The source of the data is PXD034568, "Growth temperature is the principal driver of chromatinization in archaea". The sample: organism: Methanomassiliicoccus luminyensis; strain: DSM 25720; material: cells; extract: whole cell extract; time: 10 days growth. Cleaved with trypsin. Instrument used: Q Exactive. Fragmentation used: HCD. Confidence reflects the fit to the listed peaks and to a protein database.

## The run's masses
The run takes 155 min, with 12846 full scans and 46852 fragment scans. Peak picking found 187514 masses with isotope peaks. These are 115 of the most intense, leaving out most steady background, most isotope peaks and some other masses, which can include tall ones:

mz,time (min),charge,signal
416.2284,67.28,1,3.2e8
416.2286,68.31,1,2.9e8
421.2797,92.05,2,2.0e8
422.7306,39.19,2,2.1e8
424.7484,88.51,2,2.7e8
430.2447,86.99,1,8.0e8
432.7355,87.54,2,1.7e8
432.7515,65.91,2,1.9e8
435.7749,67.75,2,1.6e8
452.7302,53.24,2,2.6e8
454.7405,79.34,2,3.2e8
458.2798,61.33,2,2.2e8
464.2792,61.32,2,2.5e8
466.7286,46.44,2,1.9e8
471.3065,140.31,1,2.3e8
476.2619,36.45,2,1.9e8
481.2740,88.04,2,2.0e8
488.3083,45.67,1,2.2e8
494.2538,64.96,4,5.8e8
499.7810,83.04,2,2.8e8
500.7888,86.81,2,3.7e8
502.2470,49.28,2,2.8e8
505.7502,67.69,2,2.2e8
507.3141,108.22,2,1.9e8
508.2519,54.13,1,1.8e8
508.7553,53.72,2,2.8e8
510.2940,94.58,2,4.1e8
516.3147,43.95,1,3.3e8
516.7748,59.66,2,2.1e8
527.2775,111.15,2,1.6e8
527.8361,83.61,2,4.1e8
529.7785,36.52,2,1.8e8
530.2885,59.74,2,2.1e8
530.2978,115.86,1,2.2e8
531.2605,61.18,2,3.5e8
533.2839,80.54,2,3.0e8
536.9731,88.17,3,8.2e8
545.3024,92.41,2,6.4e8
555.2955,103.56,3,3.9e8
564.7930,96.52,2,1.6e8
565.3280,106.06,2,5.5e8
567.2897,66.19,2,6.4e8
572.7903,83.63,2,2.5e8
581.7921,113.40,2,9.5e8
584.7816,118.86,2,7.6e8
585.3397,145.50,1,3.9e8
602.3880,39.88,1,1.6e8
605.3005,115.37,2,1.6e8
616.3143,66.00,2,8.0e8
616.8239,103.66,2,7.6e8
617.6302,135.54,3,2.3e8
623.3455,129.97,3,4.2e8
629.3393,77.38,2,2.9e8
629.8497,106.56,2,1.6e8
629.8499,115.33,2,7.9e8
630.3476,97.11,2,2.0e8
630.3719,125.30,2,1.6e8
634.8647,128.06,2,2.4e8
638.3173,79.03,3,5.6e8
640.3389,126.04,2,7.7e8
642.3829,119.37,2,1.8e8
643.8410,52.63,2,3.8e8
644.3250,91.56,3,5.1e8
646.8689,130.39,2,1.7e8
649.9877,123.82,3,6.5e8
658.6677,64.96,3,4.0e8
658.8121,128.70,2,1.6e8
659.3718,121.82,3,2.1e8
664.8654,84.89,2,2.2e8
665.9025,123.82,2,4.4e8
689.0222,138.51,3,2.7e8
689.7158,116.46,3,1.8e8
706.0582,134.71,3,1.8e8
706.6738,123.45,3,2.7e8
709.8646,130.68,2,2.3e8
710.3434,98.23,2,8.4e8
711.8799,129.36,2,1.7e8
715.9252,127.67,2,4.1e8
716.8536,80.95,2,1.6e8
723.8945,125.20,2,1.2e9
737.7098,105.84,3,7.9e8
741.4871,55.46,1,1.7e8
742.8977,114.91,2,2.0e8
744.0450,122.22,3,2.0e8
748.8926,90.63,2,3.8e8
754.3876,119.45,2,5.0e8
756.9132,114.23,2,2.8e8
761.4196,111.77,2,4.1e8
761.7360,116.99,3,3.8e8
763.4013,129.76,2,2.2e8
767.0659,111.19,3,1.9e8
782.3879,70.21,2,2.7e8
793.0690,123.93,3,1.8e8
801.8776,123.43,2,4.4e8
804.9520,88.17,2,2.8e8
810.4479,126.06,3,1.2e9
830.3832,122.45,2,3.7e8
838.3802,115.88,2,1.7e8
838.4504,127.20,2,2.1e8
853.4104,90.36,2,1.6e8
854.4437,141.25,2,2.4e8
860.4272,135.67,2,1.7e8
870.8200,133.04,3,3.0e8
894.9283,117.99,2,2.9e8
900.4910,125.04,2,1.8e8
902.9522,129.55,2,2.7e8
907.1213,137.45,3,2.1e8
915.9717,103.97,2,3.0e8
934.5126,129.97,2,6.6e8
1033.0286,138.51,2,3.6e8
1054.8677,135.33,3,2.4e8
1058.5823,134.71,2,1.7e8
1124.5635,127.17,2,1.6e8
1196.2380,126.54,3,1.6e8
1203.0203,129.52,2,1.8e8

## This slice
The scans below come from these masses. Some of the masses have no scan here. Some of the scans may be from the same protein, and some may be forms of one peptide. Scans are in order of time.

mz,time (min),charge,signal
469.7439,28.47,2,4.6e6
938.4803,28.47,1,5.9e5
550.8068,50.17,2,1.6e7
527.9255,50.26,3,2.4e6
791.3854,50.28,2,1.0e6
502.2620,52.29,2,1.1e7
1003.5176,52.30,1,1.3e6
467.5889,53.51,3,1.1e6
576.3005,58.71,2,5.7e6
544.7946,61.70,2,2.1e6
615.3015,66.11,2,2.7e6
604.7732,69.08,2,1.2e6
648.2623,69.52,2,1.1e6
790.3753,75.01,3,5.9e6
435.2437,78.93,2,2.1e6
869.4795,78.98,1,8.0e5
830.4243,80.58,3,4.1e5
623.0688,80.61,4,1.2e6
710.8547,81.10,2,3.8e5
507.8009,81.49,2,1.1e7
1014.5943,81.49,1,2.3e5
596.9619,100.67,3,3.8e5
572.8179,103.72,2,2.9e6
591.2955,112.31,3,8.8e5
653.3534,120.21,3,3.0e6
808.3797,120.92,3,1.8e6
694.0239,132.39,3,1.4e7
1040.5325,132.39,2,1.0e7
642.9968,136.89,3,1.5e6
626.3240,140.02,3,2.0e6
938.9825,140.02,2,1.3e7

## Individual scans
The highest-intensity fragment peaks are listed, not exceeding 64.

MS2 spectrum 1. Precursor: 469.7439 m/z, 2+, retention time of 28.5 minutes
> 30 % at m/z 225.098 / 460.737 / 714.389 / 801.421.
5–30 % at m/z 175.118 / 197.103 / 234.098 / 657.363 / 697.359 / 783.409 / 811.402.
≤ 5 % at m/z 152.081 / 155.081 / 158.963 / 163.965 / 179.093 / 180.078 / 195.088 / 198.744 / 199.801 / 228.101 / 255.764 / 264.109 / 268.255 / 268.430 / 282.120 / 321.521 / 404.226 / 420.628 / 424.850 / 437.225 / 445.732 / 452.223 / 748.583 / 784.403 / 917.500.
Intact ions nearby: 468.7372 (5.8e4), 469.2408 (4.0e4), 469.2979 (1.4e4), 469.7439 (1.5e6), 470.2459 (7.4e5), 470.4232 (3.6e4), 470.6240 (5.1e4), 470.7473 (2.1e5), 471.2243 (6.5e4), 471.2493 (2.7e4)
Annotated peaks: 155.081 int. GP | 175.118 y1 | 197.103 a2 | 225.098 b2 | 264.109 b3-H2O | 282.120 b3 | 404.226 y4 | 460.737 p-H2O 2+ | 657.363 y7 | 697.359 y8-NH3 | 714.389 y8 | 783.409 y9-H2O | 801.421 y9
Peptide call: HSGPGVGATR, firm, 98%
Protein: Small ribosomal subunit protein uS19 (rps19, Q97BX3, Thermoplasma volcanium)

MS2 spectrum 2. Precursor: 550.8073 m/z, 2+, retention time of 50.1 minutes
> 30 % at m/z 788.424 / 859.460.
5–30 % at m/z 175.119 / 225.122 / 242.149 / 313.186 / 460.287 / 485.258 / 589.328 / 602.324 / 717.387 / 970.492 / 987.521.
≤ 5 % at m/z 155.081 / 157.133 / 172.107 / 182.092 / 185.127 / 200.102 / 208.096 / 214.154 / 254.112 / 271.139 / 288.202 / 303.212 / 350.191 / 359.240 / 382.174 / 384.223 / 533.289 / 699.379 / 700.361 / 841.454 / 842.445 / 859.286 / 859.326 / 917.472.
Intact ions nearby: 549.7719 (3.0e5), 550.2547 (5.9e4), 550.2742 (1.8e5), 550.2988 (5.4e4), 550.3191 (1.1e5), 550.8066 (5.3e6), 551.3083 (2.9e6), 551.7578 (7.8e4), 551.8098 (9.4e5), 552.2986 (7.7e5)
Annotated peaks: 172.107 y1-NH3 | 200.102 int. QA | 214.154 a2 | 225.122 b2-NH3 | 242.149 b2 | 271.139 int. QAA | 288.202 y2 | 313.186 b3 | 350.191 y6-H2O 2+ | 359.240 y3 | 384.223 b4 | 460.287 y4 | 485.258 y9-H2O 2+ | 589.328 y5 | 699.379 y6-H2O | 700.361 y6-NH3 | 717.387 y6 | 788.424 y7 | 841.454 y8-H2O | 859.460 y8 | 970.492 y9-NH3 | 987.521 y9
Peptide call: IQAAQETAVR(me), fair, 80%
Protein: Small ribosomal subunit protein eS1 (rps3ae, R9T8N9, Methanomassiliicoccus intestinalis), if the peptide is right

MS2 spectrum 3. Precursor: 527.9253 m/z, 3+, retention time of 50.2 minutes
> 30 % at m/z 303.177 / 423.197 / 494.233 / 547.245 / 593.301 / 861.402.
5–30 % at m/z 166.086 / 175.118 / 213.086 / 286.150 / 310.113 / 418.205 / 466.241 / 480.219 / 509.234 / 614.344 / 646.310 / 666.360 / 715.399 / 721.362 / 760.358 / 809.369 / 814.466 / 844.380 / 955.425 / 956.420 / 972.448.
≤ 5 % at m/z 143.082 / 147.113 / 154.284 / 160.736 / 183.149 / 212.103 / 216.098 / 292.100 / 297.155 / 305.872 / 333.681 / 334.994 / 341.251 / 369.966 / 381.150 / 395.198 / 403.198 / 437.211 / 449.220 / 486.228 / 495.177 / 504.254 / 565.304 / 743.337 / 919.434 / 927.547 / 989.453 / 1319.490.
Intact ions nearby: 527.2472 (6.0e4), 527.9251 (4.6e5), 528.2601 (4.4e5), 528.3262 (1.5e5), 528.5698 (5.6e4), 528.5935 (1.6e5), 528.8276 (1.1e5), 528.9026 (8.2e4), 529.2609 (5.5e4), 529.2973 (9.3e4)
Annotated peaks: 175.118 y1 | 212.103 b4 2+ | 216.098 int. TN | 286.150 y2-NH3 | 292.100 b3-H2O | 297.155 b6 2+ | 303.177 y2 | 310.113 b3 | 403.198 b8-NH3 2+ | 418.205 y3 | 423.197 b4 | 466.241 a5 | 486.228 y8-H2O 2+ | 494.233 b5 | 547.245 y4 | 565.304 a6 | 593.301 b6 | 646.310 y5 | 721.362 b7 | 760.358 y6 | 844.380 y7-NH3 | 861.402 y7 | 989.453 y8
Peptide call: HGDIAVQTNVEDQR, firm, 99%
Protein: Ferredoxin-dependent glutamate synthase (MMINT_07470, R9T9R2, Methanomassiliicoccus intestinalis)

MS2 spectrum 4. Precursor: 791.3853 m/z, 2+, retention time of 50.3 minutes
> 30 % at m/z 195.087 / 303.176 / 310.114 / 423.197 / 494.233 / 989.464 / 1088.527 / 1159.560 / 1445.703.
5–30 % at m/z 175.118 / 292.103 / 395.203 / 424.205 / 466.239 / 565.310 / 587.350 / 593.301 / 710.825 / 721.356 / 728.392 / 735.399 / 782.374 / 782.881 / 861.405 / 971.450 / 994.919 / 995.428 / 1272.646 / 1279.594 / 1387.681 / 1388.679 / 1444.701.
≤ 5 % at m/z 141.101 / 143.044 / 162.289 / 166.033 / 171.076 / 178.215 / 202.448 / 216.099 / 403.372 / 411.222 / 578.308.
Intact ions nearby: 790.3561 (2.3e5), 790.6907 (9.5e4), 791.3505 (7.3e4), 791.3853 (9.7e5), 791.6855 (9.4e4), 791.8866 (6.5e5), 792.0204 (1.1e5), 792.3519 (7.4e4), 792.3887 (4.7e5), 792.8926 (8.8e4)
Same neutral mass as scan 3, at another charge and at about the same time. The peaks in common include that scan's b4, b5, b6, b7, y1, y2, y7 and y8.
Annotated peaks: 175.118 y1 | 195.087 b2 | 216.099 int. TN | 292.103 b3-H2O | 303.176 y2 | 310.114 b3 | 395.203 a4 | 423.197 b4 | 466.239 a5 | 494.233 b5 | 565.310 a6 | 593.301 b6 | 721.356 b7 | 782.374 p-H2O 2+ | 861.405 y7 | 971.450 y8-H2O | 989.464 y8 | 1088.527 y9 | 1159.560 y10 | 1272.646 y11 | 1279.594 b12 | 1387.681 y12 | 1388.679 y12 iso1 | 1444.701 y13 | 1445.703 y13 iso1
Peptide call: HGDIAVQTNVEDQR, firm, 99%
Protein: Ferredoxin-dependent glutamate synthase (MMINT_07470, R9T9R2, Methanomassiliicoccus intestinalis)

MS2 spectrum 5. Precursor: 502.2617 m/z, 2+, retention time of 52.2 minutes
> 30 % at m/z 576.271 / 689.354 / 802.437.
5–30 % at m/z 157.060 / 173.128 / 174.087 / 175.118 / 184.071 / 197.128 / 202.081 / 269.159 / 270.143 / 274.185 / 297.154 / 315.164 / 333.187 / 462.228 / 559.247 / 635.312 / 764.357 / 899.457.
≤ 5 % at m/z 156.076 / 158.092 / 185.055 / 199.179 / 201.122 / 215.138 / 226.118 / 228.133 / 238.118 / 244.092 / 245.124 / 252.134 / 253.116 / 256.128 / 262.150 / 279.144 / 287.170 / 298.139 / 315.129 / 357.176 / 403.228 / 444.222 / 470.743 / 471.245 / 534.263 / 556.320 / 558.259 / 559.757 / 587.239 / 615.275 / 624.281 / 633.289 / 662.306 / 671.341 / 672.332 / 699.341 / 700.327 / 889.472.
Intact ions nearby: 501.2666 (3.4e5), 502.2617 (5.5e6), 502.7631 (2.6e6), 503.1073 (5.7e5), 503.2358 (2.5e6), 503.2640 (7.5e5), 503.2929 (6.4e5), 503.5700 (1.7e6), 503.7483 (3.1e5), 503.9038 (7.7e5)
Annotated peaks: 158.092 y1-NH3 | 173.128 int. SI-CO | 174.087 a2 | 175.118 y1 | 184.071 b2-H2O | 185.055 b2-NH3 | 201.122 int. SI | 202.081 b2 | 228.133 int. IN | 244.092 int. NE | 245.124 y2-NH3 | 262.150 y2 | 287.170 a3 | 297.154 b3-H2O | 298.139 b3-NH3 | 315.129 int. NEA | 315.164 b3 | 333.187 y3 | 357.176 int. INE | 444.222 y4-H2O | 462.228 y4 | 558.259 y5-H2O | 559.247 y5-NH3 | 576.271 y5 | 672.332 y6-NH3 | 689.354 y6 | 802.437 y7 | 889.472 y8
Peptide call: NSIINEASR, firm, 99%
Protein: DNA-directed RNA polymerase subunit Rpo1C (rpo1C, R9T973, Methanomassiliicoccus intestinalis)

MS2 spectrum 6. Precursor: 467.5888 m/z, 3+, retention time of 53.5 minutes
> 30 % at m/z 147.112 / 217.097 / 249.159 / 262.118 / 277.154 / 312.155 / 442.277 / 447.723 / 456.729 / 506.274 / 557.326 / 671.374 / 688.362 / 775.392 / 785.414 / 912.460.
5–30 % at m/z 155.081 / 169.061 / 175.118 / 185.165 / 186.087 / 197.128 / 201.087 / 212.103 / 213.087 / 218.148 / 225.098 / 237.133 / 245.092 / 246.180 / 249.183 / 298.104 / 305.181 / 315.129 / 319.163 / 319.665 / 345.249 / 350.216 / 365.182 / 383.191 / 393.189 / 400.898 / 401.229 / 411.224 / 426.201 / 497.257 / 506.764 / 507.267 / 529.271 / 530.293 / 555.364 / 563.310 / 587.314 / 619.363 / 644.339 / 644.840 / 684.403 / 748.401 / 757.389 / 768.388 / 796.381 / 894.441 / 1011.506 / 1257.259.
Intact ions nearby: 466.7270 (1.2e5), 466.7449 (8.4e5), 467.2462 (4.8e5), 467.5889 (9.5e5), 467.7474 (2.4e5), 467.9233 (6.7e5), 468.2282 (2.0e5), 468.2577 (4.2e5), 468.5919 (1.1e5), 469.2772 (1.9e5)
Annotated peaks: 147.112 y1 | 185.165 a2 | 246.180 y2 | 350.216 b3 | 411.224 y7 2+ | 447.723 b9-H2O 2+ | 456.729 b9 2+ | 497.257 y9 2+ | 894.441 b9-H2O | 912.460 b9
Peptide call: IVHGDGAVYQNVK selected as M+1, tentative, 40%; alternatively TARIIADAAEVDR, speculative, 5%
The evidence is split between these peptides.
Protein: DNA-directed RNA polymerase subunit Rpo7 (rpo7, U5Q1X5, Methanomassiliicoccus intestinalis), if the peptide is right

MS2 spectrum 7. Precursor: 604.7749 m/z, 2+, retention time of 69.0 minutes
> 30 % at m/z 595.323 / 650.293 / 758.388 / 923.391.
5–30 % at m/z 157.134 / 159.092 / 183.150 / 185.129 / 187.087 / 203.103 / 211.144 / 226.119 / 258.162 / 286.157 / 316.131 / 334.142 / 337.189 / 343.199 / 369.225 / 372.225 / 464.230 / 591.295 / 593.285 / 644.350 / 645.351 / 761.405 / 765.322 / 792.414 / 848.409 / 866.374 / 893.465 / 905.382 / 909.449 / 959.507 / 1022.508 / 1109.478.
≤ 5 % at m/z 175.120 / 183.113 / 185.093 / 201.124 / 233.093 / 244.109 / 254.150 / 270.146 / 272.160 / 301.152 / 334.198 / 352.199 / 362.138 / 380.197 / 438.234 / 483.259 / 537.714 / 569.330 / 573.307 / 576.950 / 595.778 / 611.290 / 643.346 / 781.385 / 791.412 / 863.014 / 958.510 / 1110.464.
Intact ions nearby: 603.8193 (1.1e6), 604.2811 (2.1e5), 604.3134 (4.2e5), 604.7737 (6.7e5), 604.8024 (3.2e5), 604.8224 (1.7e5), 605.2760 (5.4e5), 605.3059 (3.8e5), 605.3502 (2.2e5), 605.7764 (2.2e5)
Annotated peaks: 159.092 imm(W) | 175.120 y1 | 258.162 a2 | 286.157 b2 | 464.230 y4 | 650.293 y6 | 765.322 y7 | 866.374 y8 | 905.382 y9-H2O | 923.391 y9 | 1109.478 y10
Peptide call: VWGTDGEAMSR, good, 95%
Protein: Hydroxymethylglutaryl-CoA synthase (MMINT_15360, R9TBN0, Methanomassiliicoccus intestinalis)

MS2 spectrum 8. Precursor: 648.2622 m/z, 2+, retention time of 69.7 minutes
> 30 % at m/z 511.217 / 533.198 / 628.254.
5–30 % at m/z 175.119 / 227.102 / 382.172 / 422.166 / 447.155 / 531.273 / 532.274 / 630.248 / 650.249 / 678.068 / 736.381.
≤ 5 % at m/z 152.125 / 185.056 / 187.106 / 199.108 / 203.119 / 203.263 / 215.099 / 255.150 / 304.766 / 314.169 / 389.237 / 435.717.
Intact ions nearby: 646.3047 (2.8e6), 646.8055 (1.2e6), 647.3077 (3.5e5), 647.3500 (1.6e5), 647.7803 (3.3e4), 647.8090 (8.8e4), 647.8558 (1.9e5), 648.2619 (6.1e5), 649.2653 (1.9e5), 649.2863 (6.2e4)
Annotated peaks: none made
Peptide call: unknown

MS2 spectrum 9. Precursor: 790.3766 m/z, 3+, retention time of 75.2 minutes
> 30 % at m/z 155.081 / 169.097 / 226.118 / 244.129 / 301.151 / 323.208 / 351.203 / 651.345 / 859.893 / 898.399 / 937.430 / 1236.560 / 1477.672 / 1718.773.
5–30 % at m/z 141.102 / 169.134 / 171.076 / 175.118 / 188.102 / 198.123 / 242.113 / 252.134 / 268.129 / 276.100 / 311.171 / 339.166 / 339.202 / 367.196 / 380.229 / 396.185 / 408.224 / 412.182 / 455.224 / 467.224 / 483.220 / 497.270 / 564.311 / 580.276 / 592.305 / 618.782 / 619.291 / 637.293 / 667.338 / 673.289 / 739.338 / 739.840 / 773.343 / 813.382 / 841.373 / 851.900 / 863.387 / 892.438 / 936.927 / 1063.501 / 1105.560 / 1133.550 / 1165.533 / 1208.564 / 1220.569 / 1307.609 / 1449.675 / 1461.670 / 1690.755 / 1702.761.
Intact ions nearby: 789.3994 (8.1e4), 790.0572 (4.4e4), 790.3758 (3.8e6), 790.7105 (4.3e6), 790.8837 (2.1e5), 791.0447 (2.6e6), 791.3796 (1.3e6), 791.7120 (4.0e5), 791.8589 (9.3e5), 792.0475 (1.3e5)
Annotated peaks: 155.081 b2-H2O | 175.118 y1 | 226.118 b3-H2O | 244.129 b3 | 301.151 b4 | 483.220 b6-H2O | 618.782 y10 2+ | 813.382 b9 | 1165.533 y9 | 1236.560 y10 | 1307.609 y11
Peptide call: TAAGAESPQTFAAEMREAWTSR selected as M+1, tentative, 60%
Protein: PAS domain S-box protein (FQA18_03050, A0A558GE55, Haloferax volcanii), if the peptide is right

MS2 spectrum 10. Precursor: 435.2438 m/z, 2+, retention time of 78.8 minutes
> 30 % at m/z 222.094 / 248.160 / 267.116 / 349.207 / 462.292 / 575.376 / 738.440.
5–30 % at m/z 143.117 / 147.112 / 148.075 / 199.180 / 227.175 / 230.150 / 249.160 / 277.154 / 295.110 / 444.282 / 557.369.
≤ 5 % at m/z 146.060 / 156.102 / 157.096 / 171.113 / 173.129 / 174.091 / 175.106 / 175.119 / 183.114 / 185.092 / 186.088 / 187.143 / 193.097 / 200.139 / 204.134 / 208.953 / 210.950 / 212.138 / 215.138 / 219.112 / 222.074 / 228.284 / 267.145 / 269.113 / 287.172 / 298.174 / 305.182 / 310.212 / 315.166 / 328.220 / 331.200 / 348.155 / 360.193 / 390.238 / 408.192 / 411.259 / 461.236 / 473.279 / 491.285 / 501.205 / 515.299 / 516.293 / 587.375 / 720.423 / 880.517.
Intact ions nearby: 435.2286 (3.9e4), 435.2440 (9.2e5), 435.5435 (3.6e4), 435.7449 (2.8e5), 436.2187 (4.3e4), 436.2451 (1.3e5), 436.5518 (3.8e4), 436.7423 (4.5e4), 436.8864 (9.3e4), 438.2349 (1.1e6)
Annotated peaks: 147.112 y1 | 187.143 int. LT-CO | 199.180 int. LL-CO | 215.138 int. LT | 227.175 int. LL | 230.150 y2-H2O | 248.160 y2 | 249.160 int. YL-CO | 267.116 a2 | 277.154 int. YL | 295.110 b2 | 310.212 int. LLT-H2O | 328.220 int. LLT | 331.200 y3-H2O | 349.207 y3 | 390.238 int. YLL | 408.192 b3 | 444.282 y4-H2O | 462.292 y4 | 491.285 int. YLLT | 557.369 y5-H2O | 575.376 y5 | 720.423 y6-H2O | 738.440 y6
Peptide call: MYLLTTK, firm, 99%
Protein: DNA-directed RNA polymerase subunit Rpo7 (rpo7, U5Q1X5, Methanomassiliicoccus intestinalis)

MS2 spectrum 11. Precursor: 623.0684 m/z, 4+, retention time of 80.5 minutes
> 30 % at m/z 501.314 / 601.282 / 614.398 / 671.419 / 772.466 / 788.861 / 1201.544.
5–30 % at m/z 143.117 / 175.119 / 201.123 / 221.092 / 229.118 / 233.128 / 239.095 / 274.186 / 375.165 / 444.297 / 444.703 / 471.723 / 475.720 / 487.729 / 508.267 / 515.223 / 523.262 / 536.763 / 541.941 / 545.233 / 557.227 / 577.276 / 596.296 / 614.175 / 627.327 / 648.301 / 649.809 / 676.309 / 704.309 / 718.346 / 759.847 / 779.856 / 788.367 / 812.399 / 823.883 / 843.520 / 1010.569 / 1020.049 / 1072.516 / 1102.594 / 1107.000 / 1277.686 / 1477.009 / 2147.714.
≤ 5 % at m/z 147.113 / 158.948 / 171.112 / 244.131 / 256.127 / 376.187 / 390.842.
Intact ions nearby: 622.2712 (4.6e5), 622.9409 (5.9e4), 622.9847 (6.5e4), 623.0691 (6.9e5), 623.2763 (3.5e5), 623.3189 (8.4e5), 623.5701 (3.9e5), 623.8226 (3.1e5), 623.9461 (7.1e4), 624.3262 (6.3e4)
Annotated peaks: 143.117 int. GI-CO | 171.112 int. GI | 175.119 y1 | 201.123 a2 | 221.092 int. YG | 229.118 b2 | 244.131 int. AAT | 256.127 int. PSA | 274.186 y2 | 375.165 int. PYGG | 444.297 y4 | 444.703 b8 2+ | 501.314 y5 | 536.763 b10 2+ | 601.282 b11 2+ | 614.398 y6 | 649.809 b12 2+ | 671.419 y7 | 704.309 b6 | 759.847 b14 2+ | 772.466 y8 | 779.856 b15-NH3 2+ | 788.367 b15 2+ | 823.883 b16 2+ | 1010.569 y12-H2O | 1072.516 b10
Peptide call: VESHNHPSAIEPYGGAATGIGGIVR, firm, 99%
Protein: Phosphoribosylformylglycinamidine synthase subunit PurL (purL, M9SH71, Methanomethylophilus alvi)

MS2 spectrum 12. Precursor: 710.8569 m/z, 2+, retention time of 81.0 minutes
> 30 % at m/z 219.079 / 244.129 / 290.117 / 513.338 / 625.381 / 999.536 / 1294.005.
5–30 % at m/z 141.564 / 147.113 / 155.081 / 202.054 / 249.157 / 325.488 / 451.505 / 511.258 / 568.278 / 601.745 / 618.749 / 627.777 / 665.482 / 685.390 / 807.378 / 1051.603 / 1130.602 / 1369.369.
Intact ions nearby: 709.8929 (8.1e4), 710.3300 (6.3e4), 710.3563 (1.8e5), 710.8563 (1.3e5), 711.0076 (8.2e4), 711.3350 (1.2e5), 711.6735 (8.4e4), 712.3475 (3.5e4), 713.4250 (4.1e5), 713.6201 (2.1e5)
Annotated peaks: 147.113 y1 | 219.079 b2 | 290.117 b3 | 513.338 y5 | 685.390 y7 | 999.536 y10 | 1130.602 y11
Peptide call: SMAMSNLGDGPIVK selected as M+1, good, 90%
Protein: Ferredoxin-dependent glutamate synthase (MMINT_07470, R9T9R2, Methanomassiliicoccus intestinalis)

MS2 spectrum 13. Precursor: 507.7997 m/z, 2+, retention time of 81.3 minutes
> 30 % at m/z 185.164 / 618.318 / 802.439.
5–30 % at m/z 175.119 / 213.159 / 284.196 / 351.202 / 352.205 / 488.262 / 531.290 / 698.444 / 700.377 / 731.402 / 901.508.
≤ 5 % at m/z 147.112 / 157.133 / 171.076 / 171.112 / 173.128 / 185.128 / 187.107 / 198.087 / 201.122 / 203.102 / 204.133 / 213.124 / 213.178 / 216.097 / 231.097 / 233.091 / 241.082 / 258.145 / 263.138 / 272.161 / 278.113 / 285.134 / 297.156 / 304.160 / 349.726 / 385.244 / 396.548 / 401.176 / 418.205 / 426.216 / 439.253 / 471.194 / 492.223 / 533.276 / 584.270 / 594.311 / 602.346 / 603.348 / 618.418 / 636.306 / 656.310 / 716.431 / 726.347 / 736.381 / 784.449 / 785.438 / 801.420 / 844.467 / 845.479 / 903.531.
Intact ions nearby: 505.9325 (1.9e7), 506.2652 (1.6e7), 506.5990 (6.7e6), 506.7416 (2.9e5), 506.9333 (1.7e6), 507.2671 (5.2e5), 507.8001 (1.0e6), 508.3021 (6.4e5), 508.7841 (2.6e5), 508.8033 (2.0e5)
Annotated peaks: 157.133 int. AL-CO | 171.112 int. VA | 173.128 int. LS-CO | 175.119 y1 | 185.128 int. AL | 185.164 a2 | 201.122 int. LS | 213.159 b2 | 272.161 int. ALS | 284.196 b3 | 304.160 y2 | 385.244 int. ALSI | 401.176 y3-NH3 | 418.205 y3 | 531.290 y4 | 618.318 y5 | 731.402 y6 | 802.439 y7 | 901.508 y8
Peptide call: IVALSINER, firm, 99%
Protein: DNA-directed RNA polymerase subunit Rpo7 (rpo7, U5Q1X5, Methanomassiliicoccus intestinalis)

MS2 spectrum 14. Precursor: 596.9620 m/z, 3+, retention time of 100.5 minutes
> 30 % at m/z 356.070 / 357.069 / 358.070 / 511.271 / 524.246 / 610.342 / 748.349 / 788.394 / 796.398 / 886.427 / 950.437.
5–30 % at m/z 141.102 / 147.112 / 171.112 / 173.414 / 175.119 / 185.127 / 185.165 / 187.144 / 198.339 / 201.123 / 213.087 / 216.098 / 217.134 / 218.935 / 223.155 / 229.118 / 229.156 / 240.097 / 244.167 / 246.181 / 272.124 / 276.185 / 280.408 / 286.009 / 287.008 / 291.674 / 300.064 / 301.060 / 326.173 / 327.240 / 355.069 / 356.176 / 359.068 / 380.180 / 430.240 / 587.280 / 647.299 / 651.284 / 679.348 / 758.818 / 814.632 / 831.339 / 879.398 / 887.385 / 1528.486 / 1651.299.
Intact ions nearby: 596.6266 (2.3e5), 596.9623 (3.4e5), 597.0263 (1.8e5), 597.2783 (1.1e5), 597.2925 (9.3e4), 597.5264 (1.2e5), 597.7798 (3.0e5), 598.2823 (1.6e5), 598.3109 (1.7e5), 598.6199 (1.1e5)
Annotated peaks: 147.112 y1 | 223.155 a2 | 229.156 y2-NH3 | 246.181 y2 | 272.124 int. GDV | 380.180 b3-H2O | 511.271 b4 | 610.342 b5 | 647.299 y6 | 748.349 y7 | 796.398 b7 | 879.398 y8
Peptide call: HIM(ox)LVADLMTNDGDVK selected as M+1, firm, 98%
Protein: DNA-directed RNA polymerase subunit Rpo1C (rpo1C, R9T973, Methanomassiliicoccus intestinalis)

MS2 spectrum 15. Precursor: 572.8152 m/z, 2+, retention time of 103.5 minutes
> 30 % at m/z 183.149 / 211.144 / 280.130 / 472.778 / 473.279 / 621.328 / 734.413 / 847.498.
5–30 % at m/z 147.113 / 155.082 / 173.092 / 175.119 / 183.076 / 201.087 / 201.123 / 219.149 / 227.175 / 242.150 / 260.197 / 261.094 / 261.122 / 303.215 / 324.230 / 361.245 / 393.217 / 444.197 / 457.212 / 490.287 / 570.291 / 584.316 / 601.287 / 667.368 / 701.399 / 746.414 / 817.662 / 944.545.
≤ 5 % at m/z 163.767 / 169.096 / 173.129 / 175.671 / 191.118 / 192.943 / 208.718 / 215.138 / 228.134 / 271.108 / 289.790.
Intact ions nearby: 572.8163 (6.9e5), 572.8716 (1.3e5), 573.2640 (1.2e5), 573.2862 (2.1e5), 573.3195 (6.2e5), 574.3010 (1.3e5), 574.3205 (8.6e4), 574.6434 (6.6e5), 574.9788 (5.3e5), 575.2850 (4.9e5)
Annotated peaks: 147.113 y1 | 169.096 int. AP | 173.092 a2 | 183.076 b2-H2O | 183.149 int. PL-CO | 201.087 b2 | 211.144 int. PL | 215.138 int. TI | 227.175 int. LL | 260.197 y2 | 280.130 b3-H2O | 324.230 int. PLL | 361.245 y3 | 393.217 b4-H2O | 472.778 y8 2+ | 473.279 y8 2+ iso1 | 490.287 y4 | 621.328 y5 | 734.413 y6 | 847.498 y7 | 944.545 y8
Peptide call: EAPLLMETIK, firm, 99%
Protein: phosphoribosylglycinamide formyltransferase 1 (MMINT_03630, R9T8R9, Methanomassiliicoccus intestinalis)

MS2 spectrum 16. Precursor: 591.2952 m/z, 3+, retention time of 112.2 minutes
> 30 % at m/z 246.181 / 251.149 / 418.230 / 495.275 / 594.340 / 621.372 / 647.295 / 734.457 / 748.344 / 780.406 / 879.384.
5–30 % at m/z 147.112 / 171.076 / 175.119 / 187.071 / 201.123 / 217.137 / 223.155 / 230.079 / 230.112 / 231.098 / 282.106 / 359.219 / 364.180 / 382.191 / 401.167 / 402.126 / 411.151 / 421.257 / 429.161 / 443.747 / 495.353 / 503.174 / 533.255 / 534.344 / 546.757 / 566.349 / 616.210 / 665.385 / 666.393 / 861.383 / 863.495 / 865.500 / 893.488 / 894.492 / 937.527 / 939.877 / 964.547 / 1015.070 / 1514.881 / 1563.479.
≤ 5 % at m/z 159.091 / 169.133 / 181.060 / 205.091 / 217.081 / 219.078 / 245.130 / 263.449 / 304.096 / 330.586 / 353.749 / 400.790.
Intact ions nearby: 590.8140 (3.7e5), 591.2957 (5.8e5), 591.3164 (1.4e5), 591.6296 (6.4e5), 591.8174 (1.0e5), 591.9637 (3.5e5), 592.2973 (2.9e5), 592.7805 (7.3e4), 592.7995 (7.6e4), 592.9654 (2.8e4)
Annotated peaks: 147.112 y1 | 187.071 int. AD | 217.137 int. IM-CO | 223.155 a2 | 230.079 int. ND | 245.130 int. IM | 246.181 y2 | 251.149 b2 | 364.180 b3-H2O | 382.191 b3 | 402.126 int. NDGD | 418.230 y4 | 495.275 b4 | 533.255 y5 | 566.349 a5 | 594.340 b5 | 647.295 y6 | 665.385 b6 | 748.344 y7 | 780.406 b7 | 861.383 y8-H2O | 879.384 y8 | 893.488 b8
Peptide call: HIMLVADLMTNDGDVK, firm, 99%
Protein: DNA-directed RNA polymerase subunit Rpo1C (rpo1C, R9T973, Methanomassiliicoccus intestinalis)

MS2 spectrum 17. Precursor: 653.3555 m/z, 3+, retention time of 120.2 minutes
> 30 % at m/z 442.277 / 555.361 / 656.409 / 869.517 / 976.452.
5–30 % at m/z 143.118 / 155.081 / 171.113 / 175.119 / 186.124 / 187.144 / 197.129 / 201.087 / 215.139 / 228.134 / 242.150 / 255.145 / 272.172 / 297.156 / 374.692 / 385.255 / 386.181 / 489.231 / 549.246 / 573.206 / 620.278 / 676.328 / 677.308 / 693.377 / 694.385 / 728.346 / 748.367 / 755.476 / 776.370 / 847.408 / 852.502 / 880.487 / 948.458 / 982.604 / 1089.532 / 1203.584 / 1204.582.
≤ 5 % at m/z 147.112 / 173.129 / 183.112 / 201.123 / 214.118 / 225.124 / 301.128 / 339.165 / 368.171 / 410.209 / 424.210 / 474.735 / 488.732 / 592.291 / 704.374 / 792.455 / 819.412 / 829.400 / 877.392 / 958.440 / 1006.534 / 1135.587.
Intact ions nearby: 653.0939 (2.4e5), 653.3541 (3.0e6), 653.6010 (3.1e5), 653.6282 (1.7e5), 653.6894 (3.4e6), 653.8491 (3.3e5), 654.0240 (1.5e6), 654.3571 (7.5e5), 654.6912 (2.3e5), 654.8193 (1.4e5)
Annotated peaks: 143.118 int. VA-CO | 171.113 int. VA | 173.129 int. VT-CO | 175.119 y1 | 183.112 int. VT-H2O | 186.124 int. NV-CO | 187.144 int. TL-CO | 197.129 int. TL-H2O | 201.087 int. AE | 201.123 int. VT | 214.118 int. NV | 215.139 int. TL | 228.134 int. IN | 255.145 y2-NH3 | 272.172 y2 | 301.128 int. HY | 368.171 b3-H2O | 385.255 y3 | 386.181 b3 | 424.210 b8 2+ | 442.277 y4 | 488.732 b9 2+ | 549.246 b4 | 555.361 y5 | 592.291 a5 | 620.278 b5 | 656.409 y6 | 677.308 b6 | 755.476 y7 | 776.370 b7 | 819.412 a8 | 829.400 b8-H2O | 847.408 b8 | 852.502 y8-NH3 | 869.517 y8 | 948.458 a9 | 958.440 b9-H2O | 976.452 b9 | 982.604 y9 | 1089.532 b10 | 1203.584 b11 | 1204.582 b11 iso1
Peptide call: TFHYAGVAEINVTLGLPR, firm, 99%
Protein: DNA-directed RNA polymerase subunit Rpo1C (rpo1C, R9T973, Methanomassiliicoccus intestinalis)

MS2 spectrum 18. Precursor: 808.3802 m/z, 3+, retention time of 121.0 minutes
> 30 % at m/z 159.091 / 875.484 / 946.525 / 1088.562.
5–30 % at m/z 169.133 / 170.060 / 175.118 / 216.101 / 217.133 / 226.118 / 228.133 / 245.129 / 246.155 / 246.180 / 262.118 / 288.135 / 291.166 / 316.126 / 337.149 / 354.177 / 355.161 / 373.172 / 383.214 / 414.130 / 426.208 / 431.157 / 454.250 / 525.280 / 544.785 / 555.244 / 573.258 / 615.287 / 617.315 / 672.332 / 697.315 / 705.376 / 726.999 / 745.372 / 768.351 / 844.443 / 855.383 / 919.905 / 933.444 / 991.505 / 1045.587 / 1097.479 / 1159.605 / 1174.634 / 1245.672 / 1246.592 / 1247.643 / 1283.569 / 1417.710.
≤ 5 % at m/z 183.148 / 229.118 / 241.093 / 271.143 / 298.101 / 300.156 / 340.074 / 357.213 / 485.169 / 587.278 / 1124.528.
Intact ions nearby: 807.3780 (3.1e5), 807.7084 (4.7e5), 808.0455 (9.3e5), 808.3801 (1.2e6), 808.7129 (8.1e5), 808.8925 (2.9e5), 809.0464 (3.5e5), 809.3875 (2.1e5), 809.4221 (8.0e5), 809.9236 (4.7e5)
Annotated peaks: 159.091 imm(W) | 175.118 y1 | 217.133 int. PF-CO | 228.133 int. LN | 245.129 int. PF | 246.155 y2 | 262.118 int. NF | 288.135 a2 | 300.156 int. DAL | 316.126 b2 | 383.214 y3 | 431.157 b3 | 454.250 y4 | 544.785 y9 2+ | 587.278 a5 | 615.287 b5 | 617.315 y5 | 672.332 y12-NH3 2+ | 745.372 y6 | 844.443 y7 | 991.505 y8 | 1088.562 y9 | 1159.605 y10 | 1417.710 y13
Peptide call: WEDALNFEGNSAPFVQYAHAR selected as M+1, firm, 99%
Protein: Arginine--tRNA ligase (argS, R9T7T6, Methanomassiliicoccus intestinalis)

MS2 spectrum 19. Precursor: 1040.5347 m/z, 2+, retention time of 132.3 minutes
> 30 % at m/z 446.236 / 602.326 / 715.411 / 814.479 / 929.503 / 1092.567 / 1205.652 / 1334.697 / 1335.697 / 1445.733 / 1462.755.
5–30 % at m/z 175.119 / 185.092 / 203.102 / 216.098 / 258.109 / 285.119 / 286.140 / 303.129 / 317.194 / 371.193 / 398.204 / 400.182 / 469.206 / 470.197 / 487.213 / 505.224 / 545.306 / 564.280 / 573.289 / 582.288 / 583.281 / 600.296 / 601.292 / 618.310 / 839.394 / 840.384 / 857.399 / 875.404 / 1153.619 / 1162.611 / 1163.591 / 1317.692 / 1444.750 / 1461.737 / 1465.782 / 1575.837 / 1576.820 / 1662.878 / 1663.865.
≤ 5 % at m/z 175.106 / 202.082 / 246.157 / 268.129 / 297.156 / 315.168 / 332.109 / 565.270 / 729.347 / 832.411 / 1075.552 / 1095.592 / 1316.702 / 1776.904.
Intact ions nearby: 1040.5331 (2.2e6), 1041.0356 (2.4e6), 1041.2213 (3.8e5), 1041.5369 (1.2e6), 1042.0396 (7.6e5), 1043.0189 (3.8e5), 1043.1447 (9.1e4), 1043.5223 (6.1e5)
Annotated peaks: 175.106 a2 | 175.119 y1 | 185.092 b2-H2O | 202.082 int. NS | 203.102 b2 | 216.098 int. TN | 246.157 y2 | 258.109 int. QE | 285.119 int. TNS-H2O | 286.140 b3-H2O | 297.156 int. NSI-H2O | 303.129 int. TNS | 315.168 int. NSI | 317.194 y3 | 371.193 int. IQE | 400.182 b4-H2O | 446.236 y4 | 487.213 b5-H2O | 505.224 b5 | 545.306 y5 | 600.296 b6-H2O | 602.326 y6 | 618.310 b6 | 715.411 y7 | 729.347 b7-NH3 | 814.479 y8 | 857.399 b8-H2O | 875.404 b8 | 929.503 y9 | 1075.552 y10-NH3 | 1092.567 y10 | 1205.652 y11 | 1334.697 y12 | 1335.697 y12 iso1 | 1444.750 y13-H2O | 1445.733 y13-NH3 | 1462.755 y13 | 1575.837 y14 | 1662.878 y15 | 1776.904 y16
Peptide call: TTTNSIQEIYDVLGVEAAR, firm, 99%
Protein: DNA-directed RNA polymerase subunit Rpo1C (rpo1C, R9T973, Methanomassiliicoccus intestinalis)

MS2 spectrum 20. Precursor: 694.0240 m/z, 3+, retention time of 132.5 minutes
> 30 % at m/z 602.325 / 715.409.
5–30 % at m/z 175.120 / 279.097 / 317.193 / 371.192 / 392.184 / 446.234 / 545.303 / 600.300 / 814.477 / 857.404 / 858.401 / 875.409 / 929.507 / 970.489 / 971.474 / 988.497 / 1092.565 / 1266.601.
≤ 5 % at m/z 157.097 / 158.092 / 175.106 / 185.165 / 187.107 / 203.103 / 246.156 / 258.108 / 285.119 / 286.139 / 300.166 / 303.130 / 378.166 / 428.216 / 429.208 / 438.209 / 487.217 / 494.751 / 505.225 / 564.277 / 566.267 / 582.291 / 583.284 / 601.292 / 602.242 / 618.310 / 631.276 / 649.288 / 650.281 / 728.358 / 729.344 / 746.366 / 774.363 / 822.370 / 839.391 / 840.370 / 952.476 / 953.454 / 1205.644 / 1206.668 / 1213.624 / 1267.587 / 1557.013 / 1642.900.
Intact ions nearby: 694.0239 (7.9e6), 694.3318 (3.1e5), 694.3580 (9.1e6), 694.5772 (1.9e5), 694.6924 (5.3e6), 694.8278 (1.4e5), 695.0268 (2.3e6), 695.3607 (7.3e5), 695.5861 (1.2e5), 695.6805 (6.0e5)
Same neutral mass as scan 19, in a different charge state and at about the same time. The peaks in common include that scan's y4, y5, y6, y7, y8, y9, y10 and y11.
Annotated peaks: 157.097 int. GV | 158.092 y1-NH3 | 175.106 a2 | 175.120 y1 | 203.103 b2 | 246.156 y2 | 258.108 int. QE | 279.097 int. YD | 285.119 int. TNS-H2O | 286.139 b3-H2O | 300.166 y3-NH3 | 303.130 int. TNS | 317.193 y3 | 371.192 int. IQE | 378.166 int. YDV | 392.184 int. IYD | 429.208 y4-NH3 | 446.234 y4 | 487.217 b5-H2O | 505.225 b5 | 545.303 y5 | 600.300 b6-H2O | 602.325 y6 | 618.310 b6 | 715.409 y7 | 728.358 b7-H2O | 729.344 b7-NH3 | 746.366 b7 | 814.477 y8 | 857.404 b8-H2O | 875.409 b8 | 929.507 y9 | 970.489 b9-H2O | 971.474 b9-NH3 | 988.497 b9 | 1092.565 y10 | 1205.644 y11
Peptide call: TTTNSIQEIYDVLGVEAAR, firm, 99%
Protein: DNA-directed RNA polymerase subunit Rpo1C (rpo1C, R9T973, Methanomassiliicoccus intestinalis)

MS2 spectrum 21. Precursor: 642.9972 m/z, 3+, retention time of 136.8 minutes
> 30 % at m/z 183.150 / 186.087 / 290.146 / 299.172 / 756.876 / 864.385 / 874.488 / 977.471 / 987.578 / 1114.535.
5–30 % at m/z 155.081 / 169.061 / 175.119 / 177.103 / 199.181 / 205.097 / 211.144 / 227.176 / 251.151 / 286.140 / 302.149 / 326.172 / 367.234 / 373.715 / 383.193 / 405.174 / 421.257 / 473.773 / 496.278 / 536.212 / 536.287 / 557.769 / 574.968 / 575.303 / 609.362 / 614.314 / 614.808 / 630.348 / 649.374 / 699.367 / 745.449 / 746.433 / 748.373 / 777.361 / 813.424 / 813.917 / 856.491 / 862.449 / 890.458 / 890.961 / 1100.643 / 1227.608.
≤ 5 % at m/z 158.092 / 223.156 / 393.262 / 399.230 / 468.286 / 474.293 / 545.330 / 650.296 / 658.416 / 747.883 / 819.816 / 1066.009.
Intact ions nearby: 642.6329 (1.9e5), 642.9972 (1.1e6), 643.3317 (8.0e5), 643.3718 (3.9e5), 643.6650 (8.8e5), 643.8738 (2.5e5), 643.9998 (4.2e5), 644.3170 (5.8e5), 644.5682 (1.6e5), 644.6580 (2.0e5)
Annotated peaks: none made
Peptide call: no peptide assigned

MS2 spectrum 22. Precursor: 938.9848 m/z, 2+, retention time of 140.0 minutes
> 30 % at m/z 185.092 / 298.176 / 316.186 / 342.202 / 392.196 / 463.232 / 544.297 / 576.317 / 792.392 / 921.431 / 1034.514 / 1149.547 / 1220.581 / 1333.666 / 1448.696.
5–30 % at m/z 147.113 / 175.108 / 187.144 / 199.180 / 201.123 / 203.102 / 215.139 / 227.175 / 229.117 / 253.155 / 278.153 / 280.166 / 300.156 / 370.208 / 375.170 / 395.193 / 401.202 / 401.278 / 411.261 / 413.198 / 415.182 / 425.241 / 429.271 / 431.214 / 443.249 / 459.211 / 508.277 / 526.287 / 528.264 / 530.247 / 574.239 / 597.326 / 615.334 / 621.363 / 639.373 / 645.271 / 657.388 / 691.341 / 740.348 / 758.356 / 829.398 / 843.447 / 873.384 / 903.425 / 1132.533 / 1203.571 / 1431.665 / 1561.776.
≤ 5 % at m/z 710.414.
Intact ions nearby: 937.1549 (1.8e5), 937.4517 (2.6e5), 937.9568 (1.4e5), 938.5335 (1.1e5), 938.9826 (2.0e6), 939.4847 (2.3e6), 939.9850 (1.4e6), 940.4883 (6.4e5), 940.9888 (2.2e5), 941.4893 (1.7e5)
Annotated peaks: 147.113 y1 | 175.108 a2 | 185.092 b2-H2O | 187.144 int. TL-CO | 199.180 int. LL-CO | 201.123 int. LD-CO | 203.102 b2 | 215.139 int. TL | 227.175 int. LL | 229.117 int. LD | 278.153 y2 | 298.176 b3-H2O | 300.156 int. DIA | 316.186 b3 | 342.202 int. LLD | 375.170 y3-NH3 | 392.196 y3 | 401.202 int. TDIA | 401.278 a4 | 411.261 b4-H2O | 415.182 int. DIAD | 429.271 b4 | 443.249 int. TLLD | 459.211 int. DIET | 463.232 y4 | 526.287 b5-H2O | 544.297 b5 | 576.317 y5 | 639.373 b6-H2O | 691.341 y6 | 710.414 b7-H2O | 792.392 y7 | 843.447 b8 | 903.425 y8-H2O | 921.431 y8 | 1034.514 y9 | 1149.547 y10 | 1220.581 y11 | 1333.666 y12 | 1431.665 y13-NH3 | 1448.696 y13 | 1561.776 y14
Peptide call: TTLLDIADIETDIANMK, firm, 99%
Protein: DNA-directed RNA polymerase subunit Rpo1C (rpo1C, R9T973, Methanomassiliicoccus intestinalis)

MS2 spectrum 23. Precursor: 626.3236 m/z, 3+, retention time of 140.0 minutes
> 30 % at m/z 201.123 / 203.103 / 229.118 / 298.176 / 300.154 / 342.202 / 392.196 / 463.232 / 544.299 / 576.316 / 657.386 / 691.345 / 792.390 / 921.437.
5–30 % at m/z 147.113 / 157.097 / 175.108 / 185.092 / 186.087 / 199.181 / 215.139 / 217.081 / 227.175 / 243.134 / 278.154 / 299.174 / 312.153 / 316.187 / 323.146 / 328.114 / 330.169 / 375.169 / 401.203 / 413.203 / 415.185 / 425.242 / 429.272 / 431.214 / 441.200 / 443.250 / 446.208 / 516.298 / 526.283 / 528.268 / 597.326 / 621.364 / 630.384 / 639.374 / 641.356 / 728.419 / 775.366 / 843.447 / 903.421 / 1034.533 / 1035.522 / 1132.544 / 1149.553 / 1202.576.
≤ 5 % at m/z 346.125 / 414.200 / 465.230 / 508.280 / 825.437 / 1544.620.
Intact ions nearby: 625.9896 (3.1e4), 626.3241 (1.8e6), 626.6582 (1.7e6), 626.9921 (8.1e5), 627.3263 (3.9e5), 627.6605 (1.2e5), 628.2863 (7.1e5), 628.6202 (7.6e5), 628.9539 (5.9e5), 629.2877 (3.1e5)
The same neutral mass as scan 22, in a different charge state and at about the same time. Shared peaks include scan 22's y3, y4, y5, y6, y7, y8, y9 and y10.
Annotated peaks: 147.113 y1 | 175.108 a2 | 185.092 b2-H2O | 186.087 int. AN | 199.181 int. LL-CO | 201.123 int. LD-CO | 203.103 b2 | 215.139 int. TL | 217.081 int. TD | 227.175 int. LL | 229.118 int. LD | 243.134 int. IE | 278.154 y2 | 298.176 b3-H2O | 299.174 int. IAN | 300.154 int. DIA | 316.187 b3 | 328.114 int. ETD-H2O | 330.169 int. TDI | 342.202 int. LLD | 346.125 int. ETD | 375.169 y3-NH3 | 392.196 y3 | 401.203 int. TDIA | 414.200 int. DIAN | 415.185 int. DIAD | 429.272 b4 | 443.250 int. TLLD | 446.208 y4-NH3 | 463.232 y4 | 526.283 b5-H2O | 544.299 b5 | 576.316 y5 | 639.374 b6-H2O | 657.386 b6 | 691.345 y6 | 728.419 b7 | 775.366 y7-NH3 | 792.390 y7 | 825.437 b8-H2O | 843.447 b8 | 903.421 y8-H2O | 921.437 y8 | 1034.533 y9 | 1149.553 y10 | 1202.576 y11-H2O
Peptide call: TTLLDIADIETDIANMK, firm, 99%
Protein: DNA-directed RNA polymerase subunit Rpo1C (rpo1C, R9T973, Methanomassiliicoccus intestinalis)

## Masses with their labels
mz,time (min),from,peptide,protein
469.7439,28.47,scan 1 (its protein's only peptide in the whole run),HSGPGVGATR,rps19 (rests on one peptide)
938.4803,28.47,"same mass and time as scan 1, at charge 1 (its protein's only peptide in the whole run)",HSGPGVGATR,rps19 (rests on one peptide)
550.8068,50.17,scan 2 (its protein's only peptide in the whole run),IQAAQETAVR(me) (uncertain),"rps3ae, if the peptide is right (rests on one peptide)"
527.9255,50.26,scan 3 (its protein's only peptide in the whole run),HGDIAVQTNVEDQR,Ferredoxin-dependent glutamate synthase (R9T9R2) (rests on one peptide)
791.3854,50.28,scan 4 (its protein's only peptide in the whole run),HGDIAVQTNVEDQR,Ferredoxin-dependent glutamate synthase (R9T9R2) (rests on one peptide)
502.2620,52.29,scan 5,NSIINEASR,rpo1C
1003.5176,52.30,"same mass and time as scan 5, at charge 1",NSIINEASR,rpo1C
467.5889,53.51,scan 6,IVHGDGAVYQNVK selected as M+1 (only a guess),"rpo7, if the peptide is right"
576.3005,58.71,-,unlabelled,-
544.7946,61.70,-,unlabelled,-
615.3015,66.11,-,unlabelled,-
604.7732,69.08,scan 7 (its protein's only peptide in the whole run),VWGTDGEAMSR,Hydroxymethylglutaryl-CoA synthase (R9TBN0) (rests on one peptide)
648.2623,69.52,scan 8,unlabelled,-
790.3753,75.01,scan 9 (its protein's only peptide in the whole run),TAAGAESPQTFAAEMREAWTSR selected as M+1 (uncertain),"PAS domain S-box protein (A0A558GE55), if the peptide is right (rests on one peptide)"
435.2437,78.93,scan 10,MYLLTTK,rpo7
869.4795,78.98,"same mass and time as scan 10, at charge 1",MYLLTTK,rpo7
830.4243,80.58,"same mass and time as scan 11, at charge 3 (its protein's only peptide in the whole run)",VESHNHPSAIEPYGGAATGIGGIVR,purL (rests on one peptide)
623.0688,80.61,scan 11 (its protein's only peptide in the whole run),VESHNHPSAIEPYGGAATGIGGIVR,purL (rests on one peptide)
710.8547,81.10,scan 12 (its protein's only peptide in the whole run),SMAMSNLGDGPIVK selected as M+1,Ferredoxin-dependent glutamate synthase (R9T9R2) (rests on one peptide)
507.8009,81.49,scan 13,IVALSINER,rpo7
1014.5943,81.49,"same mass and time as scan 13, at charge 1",IVALSINER,rpo7
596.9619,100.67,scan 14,HIM(ox)LVADLMTNDGDVK selected as M+1,rpo1C
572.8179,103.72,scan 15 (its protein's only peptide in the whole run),EAPLLMETIK,phosphoribosylglycinamide formyltransferase 1 (R9T8R9) (rests on one peptide)
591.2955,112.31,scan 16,HIMLVADLMTNDGDVK,rpo1C
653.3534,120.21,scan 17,TFHYAGVAEINVTLGLPR,rpo1C
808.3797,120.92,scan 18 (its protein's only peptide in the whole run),WEDALNFEGNSAPFVQYAHAR selected as M+1,argS (rests on one peptide)
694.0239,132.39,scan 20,TTTNSIQEIYDVLGVEAAR,rpo1C
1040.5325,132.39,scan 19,TTTNSIQEIYDVLGVEAAR,rpo1C
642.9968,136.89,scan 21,unlabelled,-
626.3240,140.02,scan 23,TTLLDIADIETDIANMK,rpo1C
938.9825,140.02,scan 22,TTLLDIADIETDIANMK,rpo1C

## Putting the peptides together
- Scans 3, 4 and 12: 2 peptides of Ferredoxin-dependent glutamate synthase (MMINT_07470, R9T9R2, Methanomassiliicoccus intestinalis). These scans cover residues 190-203 and 392-405 of its 537 residues.
- Scans 5, 14, 16, 17, 19, 20, 22 and 23: 5 peptides of DNA-directed RNA polymerase subunit Rpo1C (rpo1C, R9T973, Methanomassiliicoccus intestinalis). These scans cover residues 175-192, 233-249, 355-382 and 395-410 of its 483 residues.
- Scans 10 and 13: 2 peptides of DNA-directed RNA polymerase subunit Rpo7 (rpo7, U5Q1X5, Methanomassiliicoccus intestinalis). These scans cover residues 1-7 and 146-154 of its 190 residues. Scan 6 may belong here too.